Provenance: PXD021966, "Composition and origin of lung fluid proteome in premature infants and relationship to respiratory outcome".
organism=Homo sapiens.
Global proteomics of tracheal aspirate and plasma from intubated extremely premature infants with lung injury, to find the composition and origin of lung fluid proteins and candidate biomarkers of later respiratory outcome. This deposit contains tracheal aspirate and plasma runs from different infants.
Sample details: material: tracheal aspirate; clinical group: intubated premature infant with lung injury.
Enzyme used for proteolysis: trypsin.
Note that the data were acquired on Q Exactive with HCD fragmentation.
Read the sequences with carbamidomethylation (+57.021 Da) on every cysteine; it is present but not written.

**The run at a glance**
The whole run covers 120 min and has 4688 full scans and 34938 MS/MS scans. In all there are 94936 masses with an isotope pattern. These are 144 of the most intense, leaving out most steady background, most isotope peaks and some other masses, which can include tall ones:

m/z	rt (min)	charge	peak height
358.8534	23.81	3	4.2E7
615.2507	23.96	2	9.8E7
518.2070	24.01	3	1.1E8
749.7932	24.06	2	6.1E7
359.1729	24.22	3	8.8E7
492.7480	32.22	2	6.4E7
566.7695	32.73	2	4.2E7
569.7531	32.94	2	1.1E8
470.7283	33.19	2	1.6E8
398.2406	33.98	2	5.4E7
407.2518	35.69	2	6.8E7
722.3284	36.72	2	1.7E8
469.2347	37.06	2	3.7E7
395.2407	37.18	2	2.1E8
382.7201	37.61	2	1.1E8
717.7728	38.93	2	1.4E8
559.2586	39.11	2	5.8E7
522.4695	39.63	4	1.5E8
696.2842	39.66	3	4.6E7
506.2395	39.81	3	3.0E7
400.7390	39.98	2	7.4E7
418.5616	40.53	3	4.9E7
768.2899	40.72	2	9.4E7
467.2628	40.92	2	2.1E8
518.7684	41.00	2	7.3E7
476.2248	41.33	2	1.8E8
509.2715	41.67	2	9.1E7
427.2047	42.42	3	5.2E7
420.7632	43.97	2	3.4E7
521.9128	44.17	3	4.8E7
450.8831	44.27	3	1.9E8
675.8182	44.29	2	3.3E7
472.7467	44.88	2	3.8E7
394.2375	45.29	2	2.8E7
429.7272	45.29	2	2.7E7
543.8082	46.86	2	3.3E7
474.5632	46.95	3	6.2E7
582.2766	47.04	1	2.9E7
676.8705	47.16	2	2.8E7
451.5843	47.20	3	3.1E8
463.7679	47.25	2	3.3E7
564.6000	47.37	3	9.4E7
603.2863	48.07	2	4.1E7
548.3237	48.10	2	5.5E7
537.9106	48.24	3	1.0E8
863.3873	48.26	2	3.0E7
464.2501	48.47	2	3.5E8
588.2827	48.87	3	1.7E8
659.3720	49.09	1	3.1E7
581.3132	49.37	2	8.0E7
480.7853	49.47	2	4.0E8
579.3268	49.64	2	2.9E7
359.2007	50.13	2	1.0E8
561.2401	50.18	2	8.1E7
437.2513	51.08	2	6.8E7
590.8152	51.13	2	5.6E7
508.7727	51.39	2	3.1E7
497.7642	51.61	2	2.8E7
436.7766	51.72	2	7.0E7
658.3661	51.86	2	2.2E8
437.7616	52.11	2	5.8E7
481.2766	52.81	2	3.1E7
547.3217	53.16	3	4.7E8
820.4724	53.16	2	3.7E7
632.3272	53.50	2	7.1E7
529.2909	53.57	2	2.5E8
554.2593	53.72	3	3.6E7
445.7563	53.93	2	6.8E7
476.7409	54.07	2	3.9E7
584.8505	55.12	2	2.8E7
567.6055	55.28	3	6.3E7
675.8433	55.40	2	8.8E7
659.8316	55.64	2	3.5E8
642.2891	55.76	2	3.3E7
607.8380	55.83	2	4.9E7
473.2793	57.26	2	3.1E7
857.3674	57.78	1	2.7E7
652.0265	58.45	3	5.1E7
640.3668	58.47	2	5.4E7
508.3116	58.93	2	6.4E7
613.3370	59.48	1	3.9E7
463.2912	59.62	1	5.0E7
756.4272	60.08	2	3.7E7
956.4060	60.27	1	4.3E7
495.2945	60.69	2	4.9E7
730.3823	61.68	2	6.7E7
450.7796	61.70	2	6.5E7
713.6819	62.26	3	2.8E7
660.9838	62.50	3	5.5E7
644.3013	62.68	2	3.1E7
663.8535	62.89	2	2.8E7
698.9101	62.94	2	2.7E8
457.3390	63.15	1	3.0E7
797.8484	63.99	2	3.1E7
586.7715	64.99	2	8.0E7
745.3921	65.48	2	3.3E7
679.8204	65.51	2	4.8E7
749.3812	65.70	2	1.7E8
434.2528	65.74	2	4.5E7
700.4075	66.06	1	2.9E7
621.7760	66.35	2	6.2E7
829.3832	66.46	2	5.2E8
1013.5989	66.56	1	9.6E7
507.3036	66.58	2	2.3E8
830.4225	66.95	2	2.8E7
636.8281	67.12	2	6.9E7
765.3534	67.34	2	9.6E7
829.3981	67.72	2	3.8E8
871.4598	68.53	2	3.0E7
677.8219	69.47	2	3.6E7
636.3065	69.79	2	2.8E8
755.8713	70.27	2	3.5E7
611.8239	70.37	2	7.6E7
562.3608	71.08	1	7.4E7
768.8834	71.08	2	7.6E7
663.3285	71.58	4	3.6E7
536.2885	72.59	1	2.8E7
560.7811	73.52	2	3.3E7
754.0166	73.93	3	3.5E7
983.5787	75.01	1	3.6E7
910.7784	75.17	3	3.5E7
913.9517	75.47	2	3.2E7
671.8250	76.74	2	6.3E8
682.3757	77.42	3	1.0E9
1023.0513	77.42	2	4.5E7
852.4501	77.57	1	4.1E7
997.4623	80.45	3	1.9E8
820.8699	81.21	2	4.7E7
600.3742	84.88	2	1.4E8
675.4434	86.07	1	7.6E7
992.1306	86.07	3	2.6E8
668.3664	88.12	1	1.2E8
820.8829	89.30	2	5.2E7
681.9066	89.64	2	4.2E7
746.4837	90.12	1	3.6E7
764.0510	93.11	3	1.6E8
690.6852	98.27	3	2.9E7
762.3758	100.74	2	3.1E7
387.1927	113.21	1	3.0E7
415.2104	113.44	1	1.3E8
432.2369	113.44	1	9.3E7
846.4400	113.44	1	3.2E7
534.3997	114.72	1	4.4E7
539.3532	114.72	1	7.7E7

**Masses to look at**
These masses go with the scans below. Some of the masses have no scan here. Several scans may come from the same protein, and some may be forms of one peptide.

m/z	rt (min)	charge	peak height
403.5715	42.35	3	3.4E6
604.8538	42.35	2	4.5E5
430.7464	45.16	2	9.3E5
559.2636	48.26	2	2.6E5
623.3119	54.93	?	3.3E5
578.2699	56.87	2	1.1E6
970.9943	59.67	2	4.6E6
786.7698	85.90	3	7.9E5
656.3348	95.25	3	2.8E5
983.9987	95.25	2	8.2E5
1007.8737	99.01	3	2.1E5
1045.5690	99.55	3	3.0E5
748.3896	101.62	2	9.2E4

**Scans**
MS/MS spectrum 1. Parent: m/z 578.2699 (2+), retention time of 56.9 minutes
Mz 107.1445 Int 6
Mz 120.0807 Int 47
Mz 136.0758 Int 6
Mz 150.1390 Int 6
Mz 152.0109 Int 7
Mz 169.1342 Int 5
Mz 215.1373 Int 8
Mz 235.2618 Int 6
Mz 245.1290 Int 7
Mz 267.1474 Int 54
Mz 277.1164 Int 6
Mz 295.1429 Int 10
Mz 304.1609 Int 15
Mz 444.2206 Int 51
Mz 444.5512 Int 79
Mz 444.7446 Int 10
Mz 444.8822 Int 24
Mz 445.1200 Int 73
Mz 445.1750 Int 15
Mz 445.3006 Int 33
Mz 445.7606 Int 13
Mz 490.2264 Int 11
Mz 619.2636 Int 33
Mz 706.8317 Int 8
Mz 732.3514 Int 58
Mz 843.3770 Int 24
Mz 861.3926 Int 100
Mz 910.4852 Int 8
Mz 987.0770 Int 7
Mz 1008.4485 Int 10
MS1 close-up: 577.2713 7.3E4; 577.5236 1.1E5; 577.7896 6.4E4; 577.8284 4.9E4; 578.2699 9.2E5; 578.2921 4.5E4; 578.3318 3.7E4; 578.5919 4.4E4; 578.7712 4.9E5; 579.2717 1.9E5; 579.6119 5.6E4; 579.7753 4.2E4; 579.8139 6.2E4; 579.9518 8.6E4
Fragment assignments: 304.1609 y2; 490.2264 y4; 619.2636 y5; 732.3514 y6; 861.3926 y7; 295.1429 b2; 843.3770 y7-H2O; 267.1474 a2; 277.1164 internal FE; 120.0807 imm F
Ranking: {"FFELEADER": "secure, 99%"}

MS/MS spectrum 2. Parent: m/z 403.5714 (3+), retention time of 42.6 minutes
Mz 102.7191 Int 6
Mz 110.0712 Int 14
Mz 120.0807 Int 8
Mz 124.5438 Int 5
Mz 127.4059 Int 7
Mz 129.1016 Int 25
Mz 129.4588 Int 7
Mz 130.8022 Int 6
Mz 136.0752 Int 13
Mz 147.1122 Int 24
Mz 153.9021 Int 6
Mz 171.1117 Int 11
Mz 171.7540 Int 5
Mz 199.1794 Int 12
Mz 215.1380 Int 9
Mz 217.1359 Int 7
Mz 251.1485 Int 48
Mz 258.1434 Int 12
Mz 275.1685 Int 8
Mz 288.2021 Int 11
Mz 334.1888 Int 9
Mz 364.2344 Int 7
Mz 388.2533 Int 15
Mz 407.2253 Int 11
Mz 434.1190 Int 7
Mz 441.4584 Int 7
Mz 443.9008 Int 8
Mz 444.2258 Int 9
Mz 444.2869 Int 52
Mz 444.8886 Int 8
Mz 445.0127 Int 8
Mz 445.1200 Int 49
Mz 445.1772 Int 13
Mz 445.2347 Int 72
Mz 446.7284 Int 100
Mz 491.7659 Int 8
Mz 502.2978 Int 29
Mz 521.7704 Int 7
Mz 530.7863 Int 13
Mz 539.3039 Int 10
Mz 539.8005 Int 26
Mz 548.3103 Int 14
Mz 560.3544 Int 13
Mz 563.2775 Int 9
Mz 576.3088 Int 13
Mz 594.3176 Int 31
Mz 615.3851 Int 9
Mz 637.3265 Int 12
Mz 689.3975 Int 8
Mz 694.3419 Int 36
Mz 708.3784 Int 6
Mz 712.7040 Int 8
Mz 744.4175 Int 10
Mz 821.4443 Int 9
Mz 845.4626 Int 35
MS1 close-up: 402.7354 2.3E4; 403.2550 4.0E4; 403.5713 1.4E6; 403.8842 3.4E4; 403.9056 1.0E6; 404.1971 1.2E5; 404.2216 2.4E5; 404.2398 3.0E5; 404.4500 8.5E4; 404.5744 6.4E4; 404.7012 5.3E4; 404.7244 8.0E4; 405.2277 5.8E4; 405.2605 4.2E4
Fragment assignments: 147.1122 y1; 275.1685 y2; 388.2533 y3; 502.2978 y4; 615.3851 y5; 744.4175 y6; 845.4626 y7; 491.7659 y8++; 548.3103 y9++; 364.2344 b3; 594.3176 b5; 821.4443 b7; 129.1016 y1-H2O; 258.1434 y2-NH3; 539.3039 y9-H2O++; 539.8005 y9-NH3++; 576.3088 b5-H2O; 689.3975 b6-H2O; 199.1794 a2; 110.0712 imm H
Ranking: {"ILHTELNLQK": "secure, 99%"}

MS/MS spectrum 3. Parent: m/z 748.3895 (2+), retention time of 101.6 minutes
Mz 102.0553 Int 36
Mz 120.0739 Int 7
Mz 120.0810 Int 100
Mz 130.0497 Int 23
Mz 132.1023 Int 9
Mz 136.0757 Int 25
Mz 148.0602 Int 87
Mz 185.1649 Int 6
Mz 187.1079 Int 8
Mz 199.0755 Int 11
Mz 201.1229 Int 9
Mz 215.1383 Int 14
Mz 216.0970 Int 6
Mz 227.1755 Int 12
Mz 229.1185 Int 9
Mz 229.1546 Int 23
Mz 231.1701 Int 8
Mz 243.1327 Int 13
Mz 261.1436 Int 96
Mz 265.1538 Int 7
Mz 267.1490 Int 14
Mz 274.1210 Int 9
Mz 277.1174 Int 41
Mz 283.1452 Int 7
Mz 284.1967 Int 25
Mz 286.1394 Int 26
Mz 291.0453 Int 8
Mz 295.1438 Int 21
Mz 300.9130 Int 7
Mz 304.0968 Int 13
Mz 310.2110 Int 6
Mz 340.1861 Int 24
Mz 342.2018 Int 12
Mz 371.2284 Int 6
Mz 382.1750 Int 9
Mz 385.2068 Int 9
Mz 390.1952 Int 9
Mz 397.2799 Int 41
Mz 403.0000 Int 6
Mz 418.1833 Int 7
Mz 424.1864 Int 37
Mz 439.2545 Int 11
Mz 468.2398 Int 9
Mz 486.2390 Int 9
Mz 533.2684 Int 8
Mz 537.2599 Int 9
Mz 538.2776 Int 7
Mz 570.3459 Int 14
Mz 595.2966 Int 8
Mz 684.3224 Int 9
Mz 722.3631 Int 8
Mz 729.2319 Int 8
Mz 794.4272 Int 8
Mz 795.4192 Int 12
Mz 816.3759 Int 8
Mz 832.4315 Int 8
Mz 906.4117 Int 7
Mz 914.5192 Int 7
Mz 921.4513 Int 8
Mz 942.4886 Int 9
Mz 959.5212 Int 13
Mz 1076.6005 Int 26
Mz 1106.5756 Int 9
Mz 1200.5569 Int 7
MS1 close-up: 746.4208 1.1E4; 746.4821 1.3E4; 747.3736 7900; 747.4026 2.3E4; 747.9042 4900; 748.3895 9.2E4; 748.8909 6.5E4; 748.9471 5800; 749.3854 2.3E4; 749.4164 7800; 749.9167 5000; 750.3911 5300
Fragment assignments: 148.0602 y1; 261.1436 y2; 537.2599 y4; 684.3224 y5; 286.1394 b3; 385.2068 b4; 959.5212 b9; 1106.5756 b10; 130.0497 y1-H2O; 243.1327 y2-H2O; 795.4192 b8-NH3; 942.4886 b9-NH3; 342.2018 internal EVL; 424.1864 internal FFE; 102.0553 imm E; 120.0810 imm F
Ranking: {"VGEVLNSIFFELE": "secure, 99%"}

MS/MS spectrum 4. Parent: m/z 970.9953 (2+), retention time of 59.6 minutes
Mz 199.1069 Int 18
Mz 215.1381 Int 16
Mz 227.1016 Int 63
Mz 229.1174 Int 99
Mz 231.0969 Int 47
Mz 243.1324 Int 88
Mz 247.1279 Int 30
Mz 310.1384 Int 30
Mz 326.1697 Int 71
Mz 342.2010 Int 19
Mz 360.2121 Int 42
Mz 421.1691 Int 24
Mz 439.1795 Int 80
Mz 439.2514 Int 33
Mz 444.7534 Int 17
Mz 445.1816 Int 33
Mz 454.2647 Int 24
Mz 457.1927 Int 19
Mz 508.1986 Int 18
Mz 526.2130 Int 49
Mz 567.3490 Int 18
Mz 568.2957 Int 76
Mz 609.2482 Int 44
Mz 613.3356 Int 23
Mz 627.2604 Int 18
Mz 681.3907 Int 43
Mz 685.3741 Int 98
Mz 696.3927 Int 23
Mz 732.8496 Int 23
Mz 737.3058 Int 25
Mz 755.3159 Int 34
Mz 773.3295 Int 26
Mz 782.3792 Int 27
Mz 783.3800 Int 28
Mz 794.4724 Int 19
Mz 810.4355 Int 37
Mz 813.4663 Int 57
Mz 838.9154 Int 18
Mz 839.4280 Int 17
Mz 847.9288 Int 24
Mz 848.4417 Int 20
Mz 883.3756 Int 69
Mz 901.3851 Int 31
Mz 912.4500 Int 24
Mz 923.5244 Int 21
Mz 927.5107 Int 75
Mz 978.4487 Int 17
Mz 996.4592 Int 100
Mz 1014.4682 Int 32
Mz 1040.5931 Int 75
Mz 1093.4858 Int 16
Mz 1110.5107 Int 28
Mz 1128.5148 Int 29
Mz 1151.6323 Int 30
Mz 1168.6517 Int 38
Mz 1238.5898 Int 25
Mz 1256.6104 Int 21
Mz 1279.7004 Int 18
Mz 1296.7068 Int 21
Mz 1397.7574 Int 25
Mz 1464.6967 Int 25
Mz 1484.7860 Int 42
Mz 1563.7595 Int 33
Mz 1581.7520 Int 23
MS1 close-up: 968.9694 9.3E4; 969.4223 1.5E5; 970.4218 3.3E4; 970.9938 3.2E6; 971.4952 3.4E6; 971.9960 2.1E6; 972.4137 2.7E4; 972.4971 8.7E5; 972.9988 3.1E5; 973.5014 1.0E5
Fragment assignments: 247.1279 y2; 360.2121 y3; 685.3741 y6; 813.4663 y7; 927.5107 y8; 1040.5931 y9; 1168.6517 y10; 1296.7068 y11; 1397.7574 y12; 1484.7860 y13; 227.1016 b2; 457.1927 b4; 773.3295 b7; 901.3851 b8; 1014.4682 b9; 1128.5148 b10; 1256.6104 b11; 847.9288 b15++; 912.4500 b16++; 229.1174 y2-H2O; 342.2010 y3-H2O; 1151.6323 y10-NH3; 310.1384 b3-H2O; 439.1795 b4-H2O; 526.2130 b5-H2O; 627.2604 b6-H2O; 755.3159 b7-H2O; 883.3756 b8-H2O; 996.4592 b9-H2O; 1110.5107 b10-H2O; 1238.5898 b11-H2O; 1464.6967 b13-H2O; 732.8496 b13-H2O++; 1563.7595 b14-H2O; 782.3792 b14-H2O++; 199.1069 a2; 215.1381 internal LE-CO; 231.0969 internal TE; 243.1324 internal LE; 326.1697 internal PEV; 439.2514 internal PEVL; 454.2647 internal KPEV; 568.2957 internal PEVLE
Ranking: {"EPTESTQQLNKPEVLEV": "secure, 99%"}

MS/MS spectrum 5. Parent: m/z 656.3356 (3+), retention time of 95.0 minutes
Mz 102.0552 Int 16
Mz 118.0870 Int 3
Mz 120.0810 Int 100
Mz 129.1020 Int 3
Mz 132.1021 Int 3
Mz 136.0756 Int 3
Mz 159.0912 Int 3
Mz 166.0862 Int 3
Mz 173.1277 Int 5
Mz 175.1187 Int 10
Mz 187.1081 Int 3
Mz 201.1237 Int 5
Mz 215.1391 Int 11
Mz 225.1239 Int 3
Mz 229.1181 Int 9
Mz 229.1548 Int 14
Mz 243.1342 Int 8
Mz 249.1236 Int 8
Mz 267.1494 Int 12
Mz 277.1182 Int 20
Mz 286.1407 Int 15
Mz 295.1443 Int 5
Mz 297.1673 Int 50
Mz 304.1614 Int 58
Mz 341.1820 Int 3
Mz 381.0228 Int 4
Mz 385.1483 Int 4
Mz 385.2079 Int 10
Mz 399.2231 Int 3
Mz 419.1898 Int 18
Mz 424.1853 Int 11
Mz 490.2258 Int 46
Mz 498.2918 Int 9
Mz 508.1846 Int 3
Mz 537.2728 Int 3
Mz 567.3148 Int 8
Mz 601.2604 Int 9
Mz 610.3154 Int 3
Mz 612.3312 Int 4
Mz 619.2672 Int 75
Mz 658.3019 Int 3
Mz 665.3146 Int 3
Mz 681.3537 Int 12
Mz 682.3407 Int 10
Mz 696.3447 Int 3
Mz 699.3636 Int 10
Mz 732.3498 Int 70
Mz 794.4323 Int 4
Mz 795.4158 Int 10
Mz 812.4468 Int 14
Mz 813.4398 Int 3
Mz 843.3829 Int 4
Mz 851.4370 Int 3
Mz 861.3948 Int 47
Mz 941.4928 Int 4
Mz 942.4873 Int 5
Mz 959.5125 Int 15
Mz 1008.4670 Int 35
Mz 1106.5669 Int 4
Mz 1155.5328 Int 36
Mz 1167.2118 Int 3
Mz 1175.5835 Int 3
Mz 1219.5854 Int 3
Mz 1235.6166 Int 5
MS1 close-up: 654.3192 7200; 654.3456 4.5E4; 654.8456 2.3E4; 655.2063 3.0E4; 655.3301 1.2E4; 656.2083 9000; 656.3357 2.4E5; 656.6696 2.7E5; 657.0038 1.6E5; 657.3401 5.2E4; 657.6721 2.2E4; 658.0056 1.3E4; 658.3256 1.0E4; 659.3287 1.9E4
Relative to scan 3, the neutral mass is about 471.22 Da heavier. The peaks in common include scan 3's b3, b4, b9 and b10. Moved by the same mass: scan 3's y1 to 619.2672 (y5 here), y2 to 732.3498 (y6 here), y4 to 1008.4670 (y8 here), y5 to 1155.5328 (y9 here).
Fragment assignments: 175.1187 y1; 304.1614 y2; 419.1898 y3; 490.2258 y4; 619.2672 y5; 732.3498 y6; 861.3948 y7; 1008.4670 y8; 1155.5328 y9; 286.1407 b3; 385.2079 b4; 498.2918 b5; 612.3312 b6; 699.3636 b7; 812.4468 b8; 959.5125 b9; 1106.5669 b10; 1235.6166 b11; 601.2604 y5-H2O; 843.3829 y7-H2O; 681.3537 b7-H2O; 682.3407 b7-NH3; 794.4323 b8-H2O; 795.4158 b8-NH3; 941.4928 b9-H2O; 942.4873 b9-NH3; 129.1020 a2; 173.1277 internal SI-CO; 201.1237 internal SI; 215.1391 internal EL-CO; 225.1239 internal EL-H2O; 229.1181 internal EV; 243.1342 internal EL; 249.1236 internal FE-CO; 267.1494 internal FF-CO; 277.1182 internal FE; 295.1443 internal FF; 399.2231 internal GEVL; 424.1853 internal FFE; 537.2728 internal IFFE; 102.0552 imm E; 120.0810 imm F
Ranking: {"VGEVLNSIFFELEADER": "secure, 99%"}

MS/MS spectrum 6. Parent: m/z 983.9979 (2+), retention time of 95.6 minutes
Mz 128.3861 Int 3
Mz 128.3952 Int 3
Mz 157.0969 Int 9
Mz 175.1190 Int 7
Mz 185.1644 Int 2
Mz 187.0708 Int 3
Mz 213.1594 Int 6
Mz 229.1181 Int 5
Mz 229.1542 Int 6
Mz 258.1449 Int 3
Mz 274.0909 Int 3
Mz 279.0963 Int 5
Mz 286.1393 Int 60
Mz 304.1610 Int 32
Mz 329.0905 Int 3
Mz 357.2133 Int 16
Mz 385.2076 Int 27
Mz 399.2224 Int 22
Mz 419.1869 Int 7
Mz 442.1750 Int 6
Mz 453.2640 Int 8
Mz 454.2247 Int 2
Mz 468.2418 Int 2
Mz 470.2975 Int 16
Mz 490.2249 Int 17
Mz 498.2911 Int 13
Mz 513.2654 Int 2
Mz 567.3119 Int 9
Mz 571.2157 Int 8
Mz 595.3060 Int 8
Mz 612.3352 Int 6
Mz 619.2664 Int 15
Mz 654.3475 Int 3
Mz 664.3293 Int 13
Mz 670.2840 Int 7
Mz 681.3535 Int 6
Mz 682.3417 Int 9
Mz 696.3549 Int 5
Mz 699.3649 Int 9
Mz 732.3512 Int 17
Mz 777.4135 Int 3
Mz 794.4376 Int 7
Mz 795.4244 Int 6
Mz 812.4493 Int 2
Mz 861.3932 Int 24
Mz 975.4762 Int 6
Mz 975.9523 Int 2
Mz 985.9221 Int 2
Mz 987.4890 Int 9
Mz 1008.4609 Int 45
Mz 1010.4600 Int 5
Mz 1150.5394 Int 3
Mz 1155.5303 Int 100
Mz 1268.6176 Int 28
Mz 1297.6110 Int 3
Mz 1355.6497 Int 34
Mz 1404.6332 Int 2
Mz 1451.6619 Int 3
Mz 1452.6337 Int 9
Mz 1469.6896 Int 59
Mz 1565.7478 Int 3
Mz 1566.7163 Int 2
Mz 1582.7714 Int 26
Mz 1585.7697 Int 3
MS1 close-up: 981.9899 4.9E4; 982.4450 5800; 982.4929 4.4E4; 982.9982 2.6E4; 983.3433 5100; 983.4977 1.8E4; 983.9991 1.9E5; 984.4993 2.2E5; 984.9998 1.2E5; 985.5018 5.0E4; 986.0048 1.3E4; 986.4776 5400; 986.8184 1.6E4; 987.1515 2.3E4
The same neutral mass as scan 5, in a different charge state. Recurring here: scan 5's y2, y3, y4, y5, y6, y7, y8 and y9.
Fragment assignments: 175.1190 y1; 304.1610 y2; 419.1869 y3; 490.2249 y4; 619.2664 y5; 732.3512 y6; 861.3932 y7; 1008.4609 y8; 1155.5303 y9; 1268.6176 y10; 1355.6497 y11; 1469.6896 y12; 1582.7714 y13; 157.0969 b2; 286.1393 b3; 385.2076 b4; 498.2911 b5; 612.3352 b6; 699.3649 b7; 812.4493 b8; 1565.7478 y13-NH3; 595.3060 b6-NH3; 681.3535 b7-H2O; 682.3417 b7-NH3; 794.4376 b8-H2O; 795.4244 b8-NH3; 258.1449 a3; 357.2133 a4; 470.2975 a5; 975.4762 precursor-NH3++; 185.1644 internal VL-CO; 187.0708 internal GE; 213.1594 internal VL; 229.1181 internal EV; 399.2224 internal GEVL
Ranking: {"VGEVLNSIFFELEADER": "secure, 99%"}

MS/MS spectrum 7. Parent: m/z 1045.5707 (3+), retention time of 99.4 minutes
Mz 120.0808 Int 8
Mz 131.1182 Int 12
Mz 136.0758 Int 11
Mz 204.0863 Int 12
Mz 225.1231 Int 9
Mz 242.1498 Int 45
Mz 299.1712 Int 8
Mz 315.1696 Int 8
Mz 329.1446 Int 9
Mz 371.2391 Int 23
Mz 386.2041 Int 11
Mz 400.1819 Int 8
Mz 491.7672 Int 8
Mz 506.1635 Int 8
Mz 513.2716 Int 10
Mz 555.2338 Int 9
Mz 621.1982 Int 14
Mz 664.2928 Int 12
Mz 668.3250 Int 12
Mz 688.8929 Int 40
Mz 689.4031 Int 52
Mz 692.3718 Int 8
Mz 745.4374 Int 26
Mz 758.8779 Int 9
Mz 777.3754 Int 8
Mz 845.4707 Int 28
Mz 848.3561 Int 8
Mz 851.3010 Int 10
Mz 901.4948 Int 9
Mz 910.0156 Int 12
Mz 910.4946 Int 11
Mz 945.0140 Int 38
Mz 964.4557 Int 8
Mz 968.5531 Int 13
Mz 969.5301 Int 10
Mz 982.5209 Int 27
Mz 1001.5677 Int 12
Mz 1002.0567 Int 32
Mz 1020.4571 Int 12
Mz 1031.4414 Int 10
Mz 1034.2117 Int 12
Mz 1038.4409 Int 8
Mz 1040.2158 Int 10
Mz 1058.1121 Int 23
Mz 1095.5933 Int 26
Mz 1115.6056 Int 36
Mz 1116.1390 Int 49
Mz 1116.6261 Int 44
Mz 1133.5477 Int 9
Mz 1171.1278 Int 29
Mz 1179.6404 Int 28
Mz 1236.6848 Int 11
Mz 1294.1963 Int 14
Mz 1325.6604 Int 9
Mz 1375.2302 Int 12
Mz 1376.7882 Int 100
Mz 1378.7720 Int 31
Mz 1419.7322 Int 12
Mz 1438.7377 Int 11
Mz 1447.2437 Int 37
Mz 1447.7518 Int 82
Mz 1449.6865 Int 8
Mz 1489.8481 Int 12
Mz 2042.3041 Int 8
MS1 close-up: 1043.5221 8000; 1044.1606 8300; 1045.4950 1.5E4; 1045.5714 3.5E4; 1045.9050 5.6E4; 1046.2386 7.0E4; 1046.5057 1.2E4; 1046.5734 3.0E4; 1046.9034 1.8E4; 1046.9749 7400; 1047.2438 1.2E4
Fragment assignments: 845.4707 y7; 982.5209 y8; 491.7672 y8++; 1376.7882 y12; 688.8929 y12++; 1489.8481 y13; 745.4374 y13++; 945.0140 y17++; 1001.5677 y18++; 1058.1121 y19++; 1115.6056 y20++; 1179.6404 y21++; 1375.2302 y24++; 1447.2437 y26++; 242.1498 b2; 299.1712 b3; 386.2041 b4; 664.2928 b6; 777.3754 b7; 1020.4571 b9; 1133.5477 b10; 1171.1278 y21-NH3++; 1438.7377 y26-NH3++; 225.1231 b2-NH3; 329.1446 internal QAE; 400.1819 internal AQAE; 136.0758 imm Y; 1447.7518 y26++ 13C
Ranking: {"LQGSYDLQDLLAQAELPAILHTELNLQK": "probable, 90%"}

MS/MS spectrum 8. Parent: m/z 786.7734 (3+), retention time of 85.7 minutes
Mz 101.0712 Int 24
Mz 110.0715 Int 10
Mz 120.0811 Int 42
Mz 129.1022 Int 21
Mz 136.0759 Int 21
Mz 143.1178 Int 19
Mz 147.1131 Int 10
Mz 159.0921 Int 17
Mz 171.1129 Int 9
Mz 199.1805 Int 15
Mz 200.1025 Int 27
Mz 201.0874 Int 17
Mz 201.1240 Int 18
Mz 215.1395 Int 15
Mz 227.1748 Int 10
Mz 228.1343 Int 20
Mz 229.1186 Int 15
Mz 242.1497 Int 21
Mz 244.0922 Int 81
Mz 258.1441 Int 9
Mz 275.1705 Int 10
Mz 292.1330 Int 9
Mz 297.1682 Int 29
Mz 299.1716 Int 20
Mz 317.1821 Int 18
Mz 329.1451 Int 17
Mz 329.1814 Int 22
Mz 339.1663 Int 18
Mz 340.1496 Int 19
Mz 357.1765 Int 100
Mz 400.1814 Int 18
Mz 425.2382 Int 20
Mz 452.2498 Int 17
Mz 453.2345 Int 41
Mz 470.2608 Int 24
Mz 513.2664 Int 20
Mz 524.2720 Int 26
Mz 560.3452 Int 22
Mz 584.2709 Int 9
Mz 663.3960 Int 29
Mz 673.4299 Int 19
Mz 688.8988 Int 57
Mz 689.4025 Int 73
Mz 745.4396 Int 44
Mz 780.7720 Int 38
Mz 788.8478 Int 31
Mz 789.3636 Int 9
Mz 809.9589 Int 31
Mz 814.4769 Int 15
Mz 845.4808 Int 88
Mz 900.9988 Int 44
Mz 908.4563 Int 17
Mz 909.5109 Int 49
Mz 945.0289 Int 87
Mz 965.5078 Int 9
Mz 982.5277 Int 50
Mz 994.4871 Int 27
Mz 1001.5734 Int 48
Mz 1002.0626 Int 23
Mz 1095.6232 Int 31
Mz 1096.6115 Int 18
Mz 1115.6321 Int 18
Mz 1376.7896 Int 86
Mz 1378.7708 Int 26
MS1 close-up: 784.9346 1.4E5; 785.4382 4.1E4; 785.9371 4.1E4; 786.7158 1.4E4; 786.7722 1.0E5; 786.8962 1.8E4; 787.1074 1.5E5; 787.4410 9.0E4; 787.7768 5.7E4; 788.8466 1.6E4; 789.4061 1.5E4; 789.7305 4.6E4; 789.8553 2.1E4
Against scan 7, the neutral mass is about 776.39 Da lighter. The peaks in common include that scan's y7, y12++, y13++, y17++ and y18++.
Fragment assignments: 147.1131 y1; 275.1705 y2; 845.4808 y7; 1095.6232 y9; 688.8988 y12++; 745.4396 y13++; 809.9589 y14++; 909.5109 y16++; 945.0289 y17++; 1001.5734 y18++; 1115.6321 y20++; 244.0922 b2; 357.1765 b3; 470.2608 b4; 982.5277 b9; 1376.7896 b13; 129.1022 y1-H2O; 258.1441 y2-NH3; 900.9988 y16-NH3++; 339.1663 b3-H2O; 340.1496 b3-NH3; 452.2498 b4-H2O; 453.2345 b4-NH3; 524.2720 b5-NH3; 965.5078 b9-NH3; 101.0712 a1; 329.1814 a3; 780.7720 precursor-H2O+++; 199.1805 internal LL-CO; 200.1025 internal AQ; 201.0874 internal AE; 201.1240 internal DL-CO; 227.1748 internal LL; 228.1343 internal LN; 229.1186 internal DL; 242.1497 internal LQ; 329.1451 internal QAE; 400.1814 internal AQAE; 110.0715 imm H; 689.4025 y12++ 13C
Ranking: {"QDLLAQAELPAILHTELNLQK": "secure, 99%"}

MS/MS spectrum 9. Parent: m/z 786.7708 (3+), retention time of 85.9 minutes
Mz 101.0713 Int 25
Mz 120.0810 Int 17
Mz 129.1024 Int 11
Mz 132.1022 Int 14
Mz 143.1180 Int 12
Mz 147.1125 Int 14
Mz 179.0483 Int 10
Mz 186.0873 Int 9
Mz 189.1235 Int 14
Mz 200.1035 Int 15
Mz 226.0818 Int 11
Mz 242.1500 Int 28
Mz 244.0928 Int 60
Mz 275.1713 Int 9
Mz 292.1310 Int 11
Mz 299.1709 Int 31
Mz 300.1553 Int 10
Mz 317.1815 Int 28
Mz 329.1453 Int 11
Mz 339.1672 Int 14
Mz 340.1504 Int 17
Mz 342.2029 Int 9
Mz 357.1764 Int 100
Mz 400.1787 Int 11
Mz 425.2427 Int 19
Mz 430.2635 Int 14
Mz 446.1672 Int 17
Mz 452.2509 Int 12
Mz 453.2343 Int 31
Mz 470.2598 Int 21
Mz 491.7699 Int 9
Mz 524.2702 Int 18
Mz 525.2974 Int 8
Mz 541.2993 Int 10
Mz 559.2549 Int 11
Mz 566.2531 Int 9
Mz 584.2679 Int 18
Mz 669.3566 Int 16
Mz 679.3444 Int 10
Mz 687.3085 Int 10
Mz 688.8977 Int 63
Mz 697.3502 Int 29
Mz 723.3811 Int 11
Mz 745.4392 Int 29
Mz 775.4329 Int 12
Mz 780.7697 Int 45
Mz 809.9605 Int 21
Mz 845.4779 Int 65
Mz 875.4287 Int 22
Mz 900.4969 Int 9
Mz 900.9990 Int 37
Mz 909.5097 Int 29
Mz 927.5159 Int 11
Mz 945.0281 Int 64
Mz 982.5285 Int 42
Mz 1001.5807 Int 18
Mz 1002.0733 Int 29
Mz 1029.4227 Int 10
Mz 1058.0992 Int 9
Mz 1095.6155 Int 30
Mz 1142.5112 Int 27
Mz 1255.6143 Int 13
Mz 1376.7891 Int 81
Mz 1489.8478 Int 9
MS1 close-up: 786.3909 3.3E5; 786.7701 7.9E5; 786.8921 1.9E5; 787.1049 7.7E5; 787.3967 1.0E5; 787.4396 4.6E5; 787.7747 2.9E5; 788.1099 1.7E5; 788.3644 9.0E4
The same precursor as scan 8 and at about the same time. Recurring here: scan 8's y2, y7, y9, y12++, y13++, y14++, y16++ and y17++.
Fragment assignments: 147.1125 y1; 275.1713 y2; 845.4779 y7; 491.7699 y8++; 1095.6155 y9; 688.8977 y12++; 745.4392 y13++; 809.9605 y14++; 909.5097 y16++; 945.0281 y17++; 244.0928 b2; 357.1764 b3; 470.2598 b4; 541.2993 b5; 669.3566 b6; 982.5285 b9; 1376.7891 b13; 129.1024 y1-H2O; 900.4969 y16-H2O++; 900.9990 y16-NH3++; 226.0818 b2-H2O; 339.1672 b3-H2O; 340.1504 b3-NH3; 452.2509 b4-H2O; 453.2343 b4-NH3; 524.2702 b5-NH3; 101.0713 a1; 780.7697 precursor-H2O+++; 200.1035 internal AQ; 242.1500 internal LQ; 329.1453 internal QAE; 342.2029 internal DLL
Ranking: {"QDLLAQAELPAILHTELNLQK": "secure, 99%"}

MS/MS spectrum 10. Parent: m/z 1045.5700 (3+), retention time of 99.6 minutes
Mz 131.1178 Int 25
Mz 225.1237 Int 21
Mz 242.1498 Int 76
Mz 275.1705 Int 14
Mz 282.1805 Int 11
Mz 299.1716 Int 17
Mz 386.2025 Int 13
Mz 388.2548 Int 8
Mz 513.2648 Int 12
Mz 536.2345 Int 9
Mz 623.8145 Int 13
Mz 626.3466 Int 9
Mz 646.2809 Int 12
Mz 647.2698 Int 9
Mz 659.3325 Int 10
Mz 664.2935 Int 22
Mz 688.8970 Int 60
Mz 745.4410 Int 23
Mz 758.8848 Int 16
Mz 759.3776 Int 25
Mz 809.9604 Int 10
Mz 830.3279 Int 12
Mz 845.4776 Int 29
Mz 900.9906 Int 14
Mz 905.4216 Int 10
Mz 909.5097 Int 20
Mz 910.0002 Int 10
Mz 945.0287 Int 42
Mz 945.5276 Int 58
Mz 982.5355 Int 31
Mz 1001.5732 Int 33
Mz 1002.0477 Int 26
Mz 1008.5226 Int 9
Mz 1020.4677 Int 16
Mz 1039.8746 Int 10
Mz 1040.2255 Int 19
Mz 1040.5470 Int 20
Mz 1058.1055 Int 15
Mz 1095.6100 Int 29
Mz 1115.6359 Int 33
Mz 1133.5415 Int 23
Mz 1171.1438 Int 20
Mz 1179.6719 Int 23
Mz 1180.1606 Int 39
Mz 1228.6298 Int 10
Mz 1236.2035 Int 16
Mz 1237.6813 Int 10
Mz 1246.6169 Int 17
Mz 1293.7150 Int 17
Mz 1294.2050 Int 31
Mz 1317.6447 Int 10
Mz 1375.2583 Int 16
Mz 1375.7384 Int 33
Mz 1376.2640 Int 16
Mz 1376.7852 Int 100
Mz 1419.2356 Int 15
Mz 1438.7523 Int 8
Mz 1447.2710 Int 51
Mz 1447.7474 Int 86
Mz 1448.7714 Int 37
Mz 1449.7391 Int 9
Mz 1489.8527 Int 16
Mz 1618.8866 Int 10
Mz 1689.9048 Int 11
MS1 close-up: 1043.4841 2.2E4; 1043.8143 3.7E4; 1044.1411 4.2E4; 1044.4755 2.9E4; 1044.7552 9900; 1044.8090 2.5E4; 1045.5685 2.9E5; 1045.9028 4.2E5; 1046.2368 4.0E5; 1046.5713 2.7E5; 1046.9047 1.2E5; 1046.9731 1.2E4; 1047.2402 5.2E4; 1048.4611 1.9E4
Same precursor as scan 7 and at about the same time. Recurring here: scan 7's y12++, y13, y13++, y17++, y18++, y19++, y24++ and y26++.
Fragment assignments: 275.1705 y2; 388.2548 y3; 845.4776 y7; 982.5355 y8; 1095.6100 y9; 1376.7852 y12; 688.8970 y12++; 1489.8527 y13; 745.4410 y13++; 1618.8866 y14; 809.9604 y14++; 909.5097 y16++; 945.0287 y17++; 1001.5732 y18++; 1058.1055 y19++; 1115.6359 y20++; 1179.6719 y21++; 1236.2035 y22++; 1293.7150 y23++; 1375.2583 y24++; 1447.2710 y26++; 242.1498 b2; 299.1716 b3; 386.2025 b4; 664.2935 b6; 905.4216 b8; 1020.4677 b9; 1133.5415 b10; 1246.6169 b11; 1317.6447 b12; 900.9906 y16-NH3++; 1171.1438 y21-NH3++; 1438.7523 y26-NH3++; 225.1237 b2-NH3; 646.2809 b6-H2O; 647.2698 b6-NH3; 759.3776 b7-H2O; 1228.6298 b11-H2O; 1039.8746 precursor-NH3+++; 282.1805 internal LPA; 945.5276 y17++ 13C
Ranking: {"LQGSYDLQDLLAQAELPAILHTELNLQK": "secure, 99%"}

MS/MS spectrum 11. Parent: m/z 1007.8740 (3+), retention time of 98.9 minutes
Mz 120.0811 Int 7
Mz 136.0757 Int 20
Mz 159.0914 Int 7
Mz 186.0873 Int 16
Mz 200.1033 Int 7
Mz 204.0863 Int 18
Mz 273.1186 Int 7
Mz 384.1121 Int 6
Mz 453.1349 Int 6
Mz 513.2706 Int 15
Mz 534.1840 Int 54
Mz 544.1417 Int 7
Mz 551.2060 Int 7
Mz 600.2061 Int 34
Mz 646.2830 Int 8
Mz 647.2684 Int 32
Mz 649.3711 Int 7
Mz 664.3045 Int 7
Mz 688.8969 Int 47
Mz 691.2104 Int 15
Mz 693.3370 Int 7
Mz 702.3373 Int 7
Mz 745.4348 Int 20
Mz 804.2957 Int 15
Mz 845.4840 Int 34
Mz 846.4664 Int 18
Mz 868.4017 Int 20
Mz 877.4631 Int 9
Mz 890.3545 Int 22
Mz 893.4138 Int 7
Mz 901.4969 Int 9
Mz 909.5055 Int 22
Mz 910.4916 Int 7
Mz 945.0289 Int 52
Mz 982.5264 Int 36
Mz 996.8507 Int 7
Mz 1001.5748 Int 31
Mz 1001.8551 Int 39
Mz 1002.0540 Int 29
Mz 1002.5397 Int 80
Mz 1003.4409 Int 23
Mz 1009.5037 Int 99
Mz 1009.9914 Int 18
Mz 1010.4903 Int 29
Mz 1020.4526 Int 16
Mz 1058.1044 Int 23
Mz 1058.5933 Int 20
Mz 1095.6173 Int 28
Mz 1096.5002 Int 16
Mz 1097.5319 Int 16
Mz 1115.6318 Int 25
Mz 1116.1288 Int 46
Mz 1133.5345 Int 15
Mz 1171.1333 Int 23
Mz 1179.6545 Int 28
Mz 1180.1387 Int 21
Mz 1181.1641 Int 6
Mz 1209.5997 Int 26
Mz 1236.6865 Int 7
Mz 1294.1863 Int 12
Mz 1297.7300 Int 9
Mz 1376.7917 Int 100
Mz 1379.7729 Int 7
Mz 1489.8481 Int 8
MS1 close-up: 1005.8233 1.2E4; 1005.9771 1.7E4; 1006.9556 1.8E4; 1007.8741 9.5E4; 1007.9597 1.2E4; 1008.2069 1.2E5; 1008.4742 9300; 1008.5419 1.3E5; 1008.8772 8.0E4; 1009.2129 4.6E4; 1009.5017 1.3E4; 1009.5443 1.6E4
Compared with scan 10, the neutral mass is about 113.09 Da lighter. Shared peaks include scan 10's y13, y13++, y16++, y17++, y18++, y19++, y20++ and y21++. Shifted by that mass: scan 10's b3 to 186.0873 (b2 here), b4 to 273.1186 (b3 here), b6 to 551.2060 (b5 here), b10 to 1020.4526 (b9 here), b11 to 1133.5345 (b10 here).
Fragment assignments: 845.4840 y7; 982.5264 y8; 1095.6173 y9; 1376.7917 y12; 688.8969 y12++; 1489.8481 y13; 745.4348 y13++; 909.5055 y16++; 945.0289 y17++; 1001.5748 y18++; 1058.1044 y19++; 1115.6318 y20++; 1179.6545 y21++; 186.0873 b2; 273.1186 b3; 551.2060 b5; 664.3045 b6; 1020.4526 b9; 1133.5345 b10; 1171.1333 y21-NH3++; 534.1840 b5-NH3; 646.2830 b6-H2O; 647.2684 b6-NH3; 890.3545 b8-NH3; 1003.4409 b9-NH3; 1001.8551 precursor-H2O+++; 200.1033 internal AQ; 136.0757 imm Y; 1116.1288 y20++ 13C
Ranking: {"QGSYDLQDLLAQAELPAILHTELNLQK": "secure, 99%"}

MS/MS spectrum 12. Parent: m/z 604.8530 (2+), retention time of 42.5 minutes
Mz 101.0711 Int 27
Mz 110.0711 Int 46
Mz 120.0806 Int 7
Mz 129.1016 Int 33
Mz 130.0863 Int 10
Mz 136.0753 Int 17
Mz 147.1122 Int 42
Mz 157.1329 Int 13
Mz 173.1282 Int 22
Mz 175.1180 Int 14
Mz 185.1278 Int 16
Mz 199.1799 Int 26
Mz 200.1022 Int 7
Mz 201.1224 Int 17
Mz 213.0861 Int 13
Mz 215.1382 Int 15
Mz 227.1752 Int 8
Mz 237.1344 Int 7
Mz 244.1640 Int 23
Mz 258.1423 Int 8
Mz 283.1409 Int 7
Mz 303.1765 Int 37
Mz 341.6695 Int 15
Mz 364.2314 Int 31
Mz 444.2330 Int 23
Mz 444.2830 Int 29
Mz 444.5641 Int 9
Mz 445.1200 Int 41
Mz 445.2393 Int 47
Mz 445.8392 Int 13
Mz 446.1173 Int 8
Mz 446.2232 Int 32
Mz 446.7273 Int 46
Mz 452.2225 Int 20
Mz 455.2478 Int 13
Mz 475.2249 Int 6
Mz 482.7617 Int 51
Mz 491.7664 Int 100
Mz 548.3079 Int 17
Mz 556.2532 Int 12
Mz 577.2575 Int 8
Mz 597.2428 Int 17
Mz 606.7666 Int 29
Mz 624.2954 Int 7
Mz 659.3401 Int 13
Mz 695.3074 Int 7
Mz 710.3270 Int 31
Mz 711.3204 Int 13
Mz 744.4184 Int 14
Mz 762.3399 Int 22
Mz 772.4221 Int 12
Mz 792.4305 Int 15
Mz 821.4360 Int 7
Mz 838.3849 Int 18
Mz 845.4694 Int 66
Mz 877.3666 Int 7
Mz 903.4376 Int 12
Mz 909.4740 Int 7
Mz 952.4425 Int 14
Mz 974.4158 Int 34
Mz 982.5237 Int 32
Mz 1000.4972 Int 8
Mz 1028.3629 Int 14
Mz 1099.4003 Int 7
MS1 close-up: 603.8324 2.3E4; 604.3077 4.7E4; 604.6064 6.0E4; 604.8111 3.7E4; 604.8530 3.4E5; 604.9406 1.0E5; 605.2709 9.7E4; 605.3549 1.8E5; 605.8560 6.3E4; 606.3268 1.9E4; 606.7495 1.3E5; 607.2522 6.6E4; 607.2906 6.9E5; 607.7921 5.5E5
The same neutral mass as scan 2, at another charge and at about the same time. Recurring here: scan 2's b3, b7, y1, y6, y7, y8++ and y9++.
Fragment assignments: 147.1122 y1; 744.4184 y6; 845.4694 y7; 982.5237 y8; 491.7664 y8++; 548.3079 y9++; 227.1752 b2; 364.2314 b3; 821.4360 b7; 129.1016 y1-H2O; 130.0863 y1-NH3; 258.1423 y2-NH3; 482.7617 y8-H2O++; 199.1799 a2; 101.0711 imm Q; 110.0711 imm H
Ranking: {"ILHTELNLQK": "secure, 99%"}

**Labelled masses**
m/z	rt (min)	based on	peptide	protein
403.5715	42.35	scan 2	ILHTELNLQK	AGT
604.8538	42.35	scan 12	ILHTELNLQK	AGT
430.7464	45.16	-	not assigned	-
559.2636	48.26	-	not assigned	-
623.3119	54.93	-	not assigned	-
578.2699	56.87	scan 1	FFELEADER	AGT
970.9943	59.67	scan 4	EPTESTQQLNKPEVLEV	AGT
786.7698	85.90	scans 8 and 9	QDLLAQAELPAILHTELNLQK	AGT
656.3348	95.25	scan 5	VGEVLNSIFFELEADER	AGT
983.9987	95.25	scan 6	VGEVLNSIFFELEADER	AGT
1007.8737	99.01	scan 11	QGSYDLQDLLAQAELPAILHTELNLQK	AGT
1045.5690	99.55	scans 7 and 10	LQGSYDLQDLLAQAELPAILHTELNLQK	AGT
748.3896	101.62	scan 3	VGEVLNSIFFELE	AGT

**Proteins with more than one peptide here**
- Scans 1, 2, 3, 4, 5, 6, 7, 8, 9, 10, 11 and 12: 8 peptides of Angiotensinogen (AGT, P01019). These scans cover residues 377-404 and 412-445 of its 476 residues.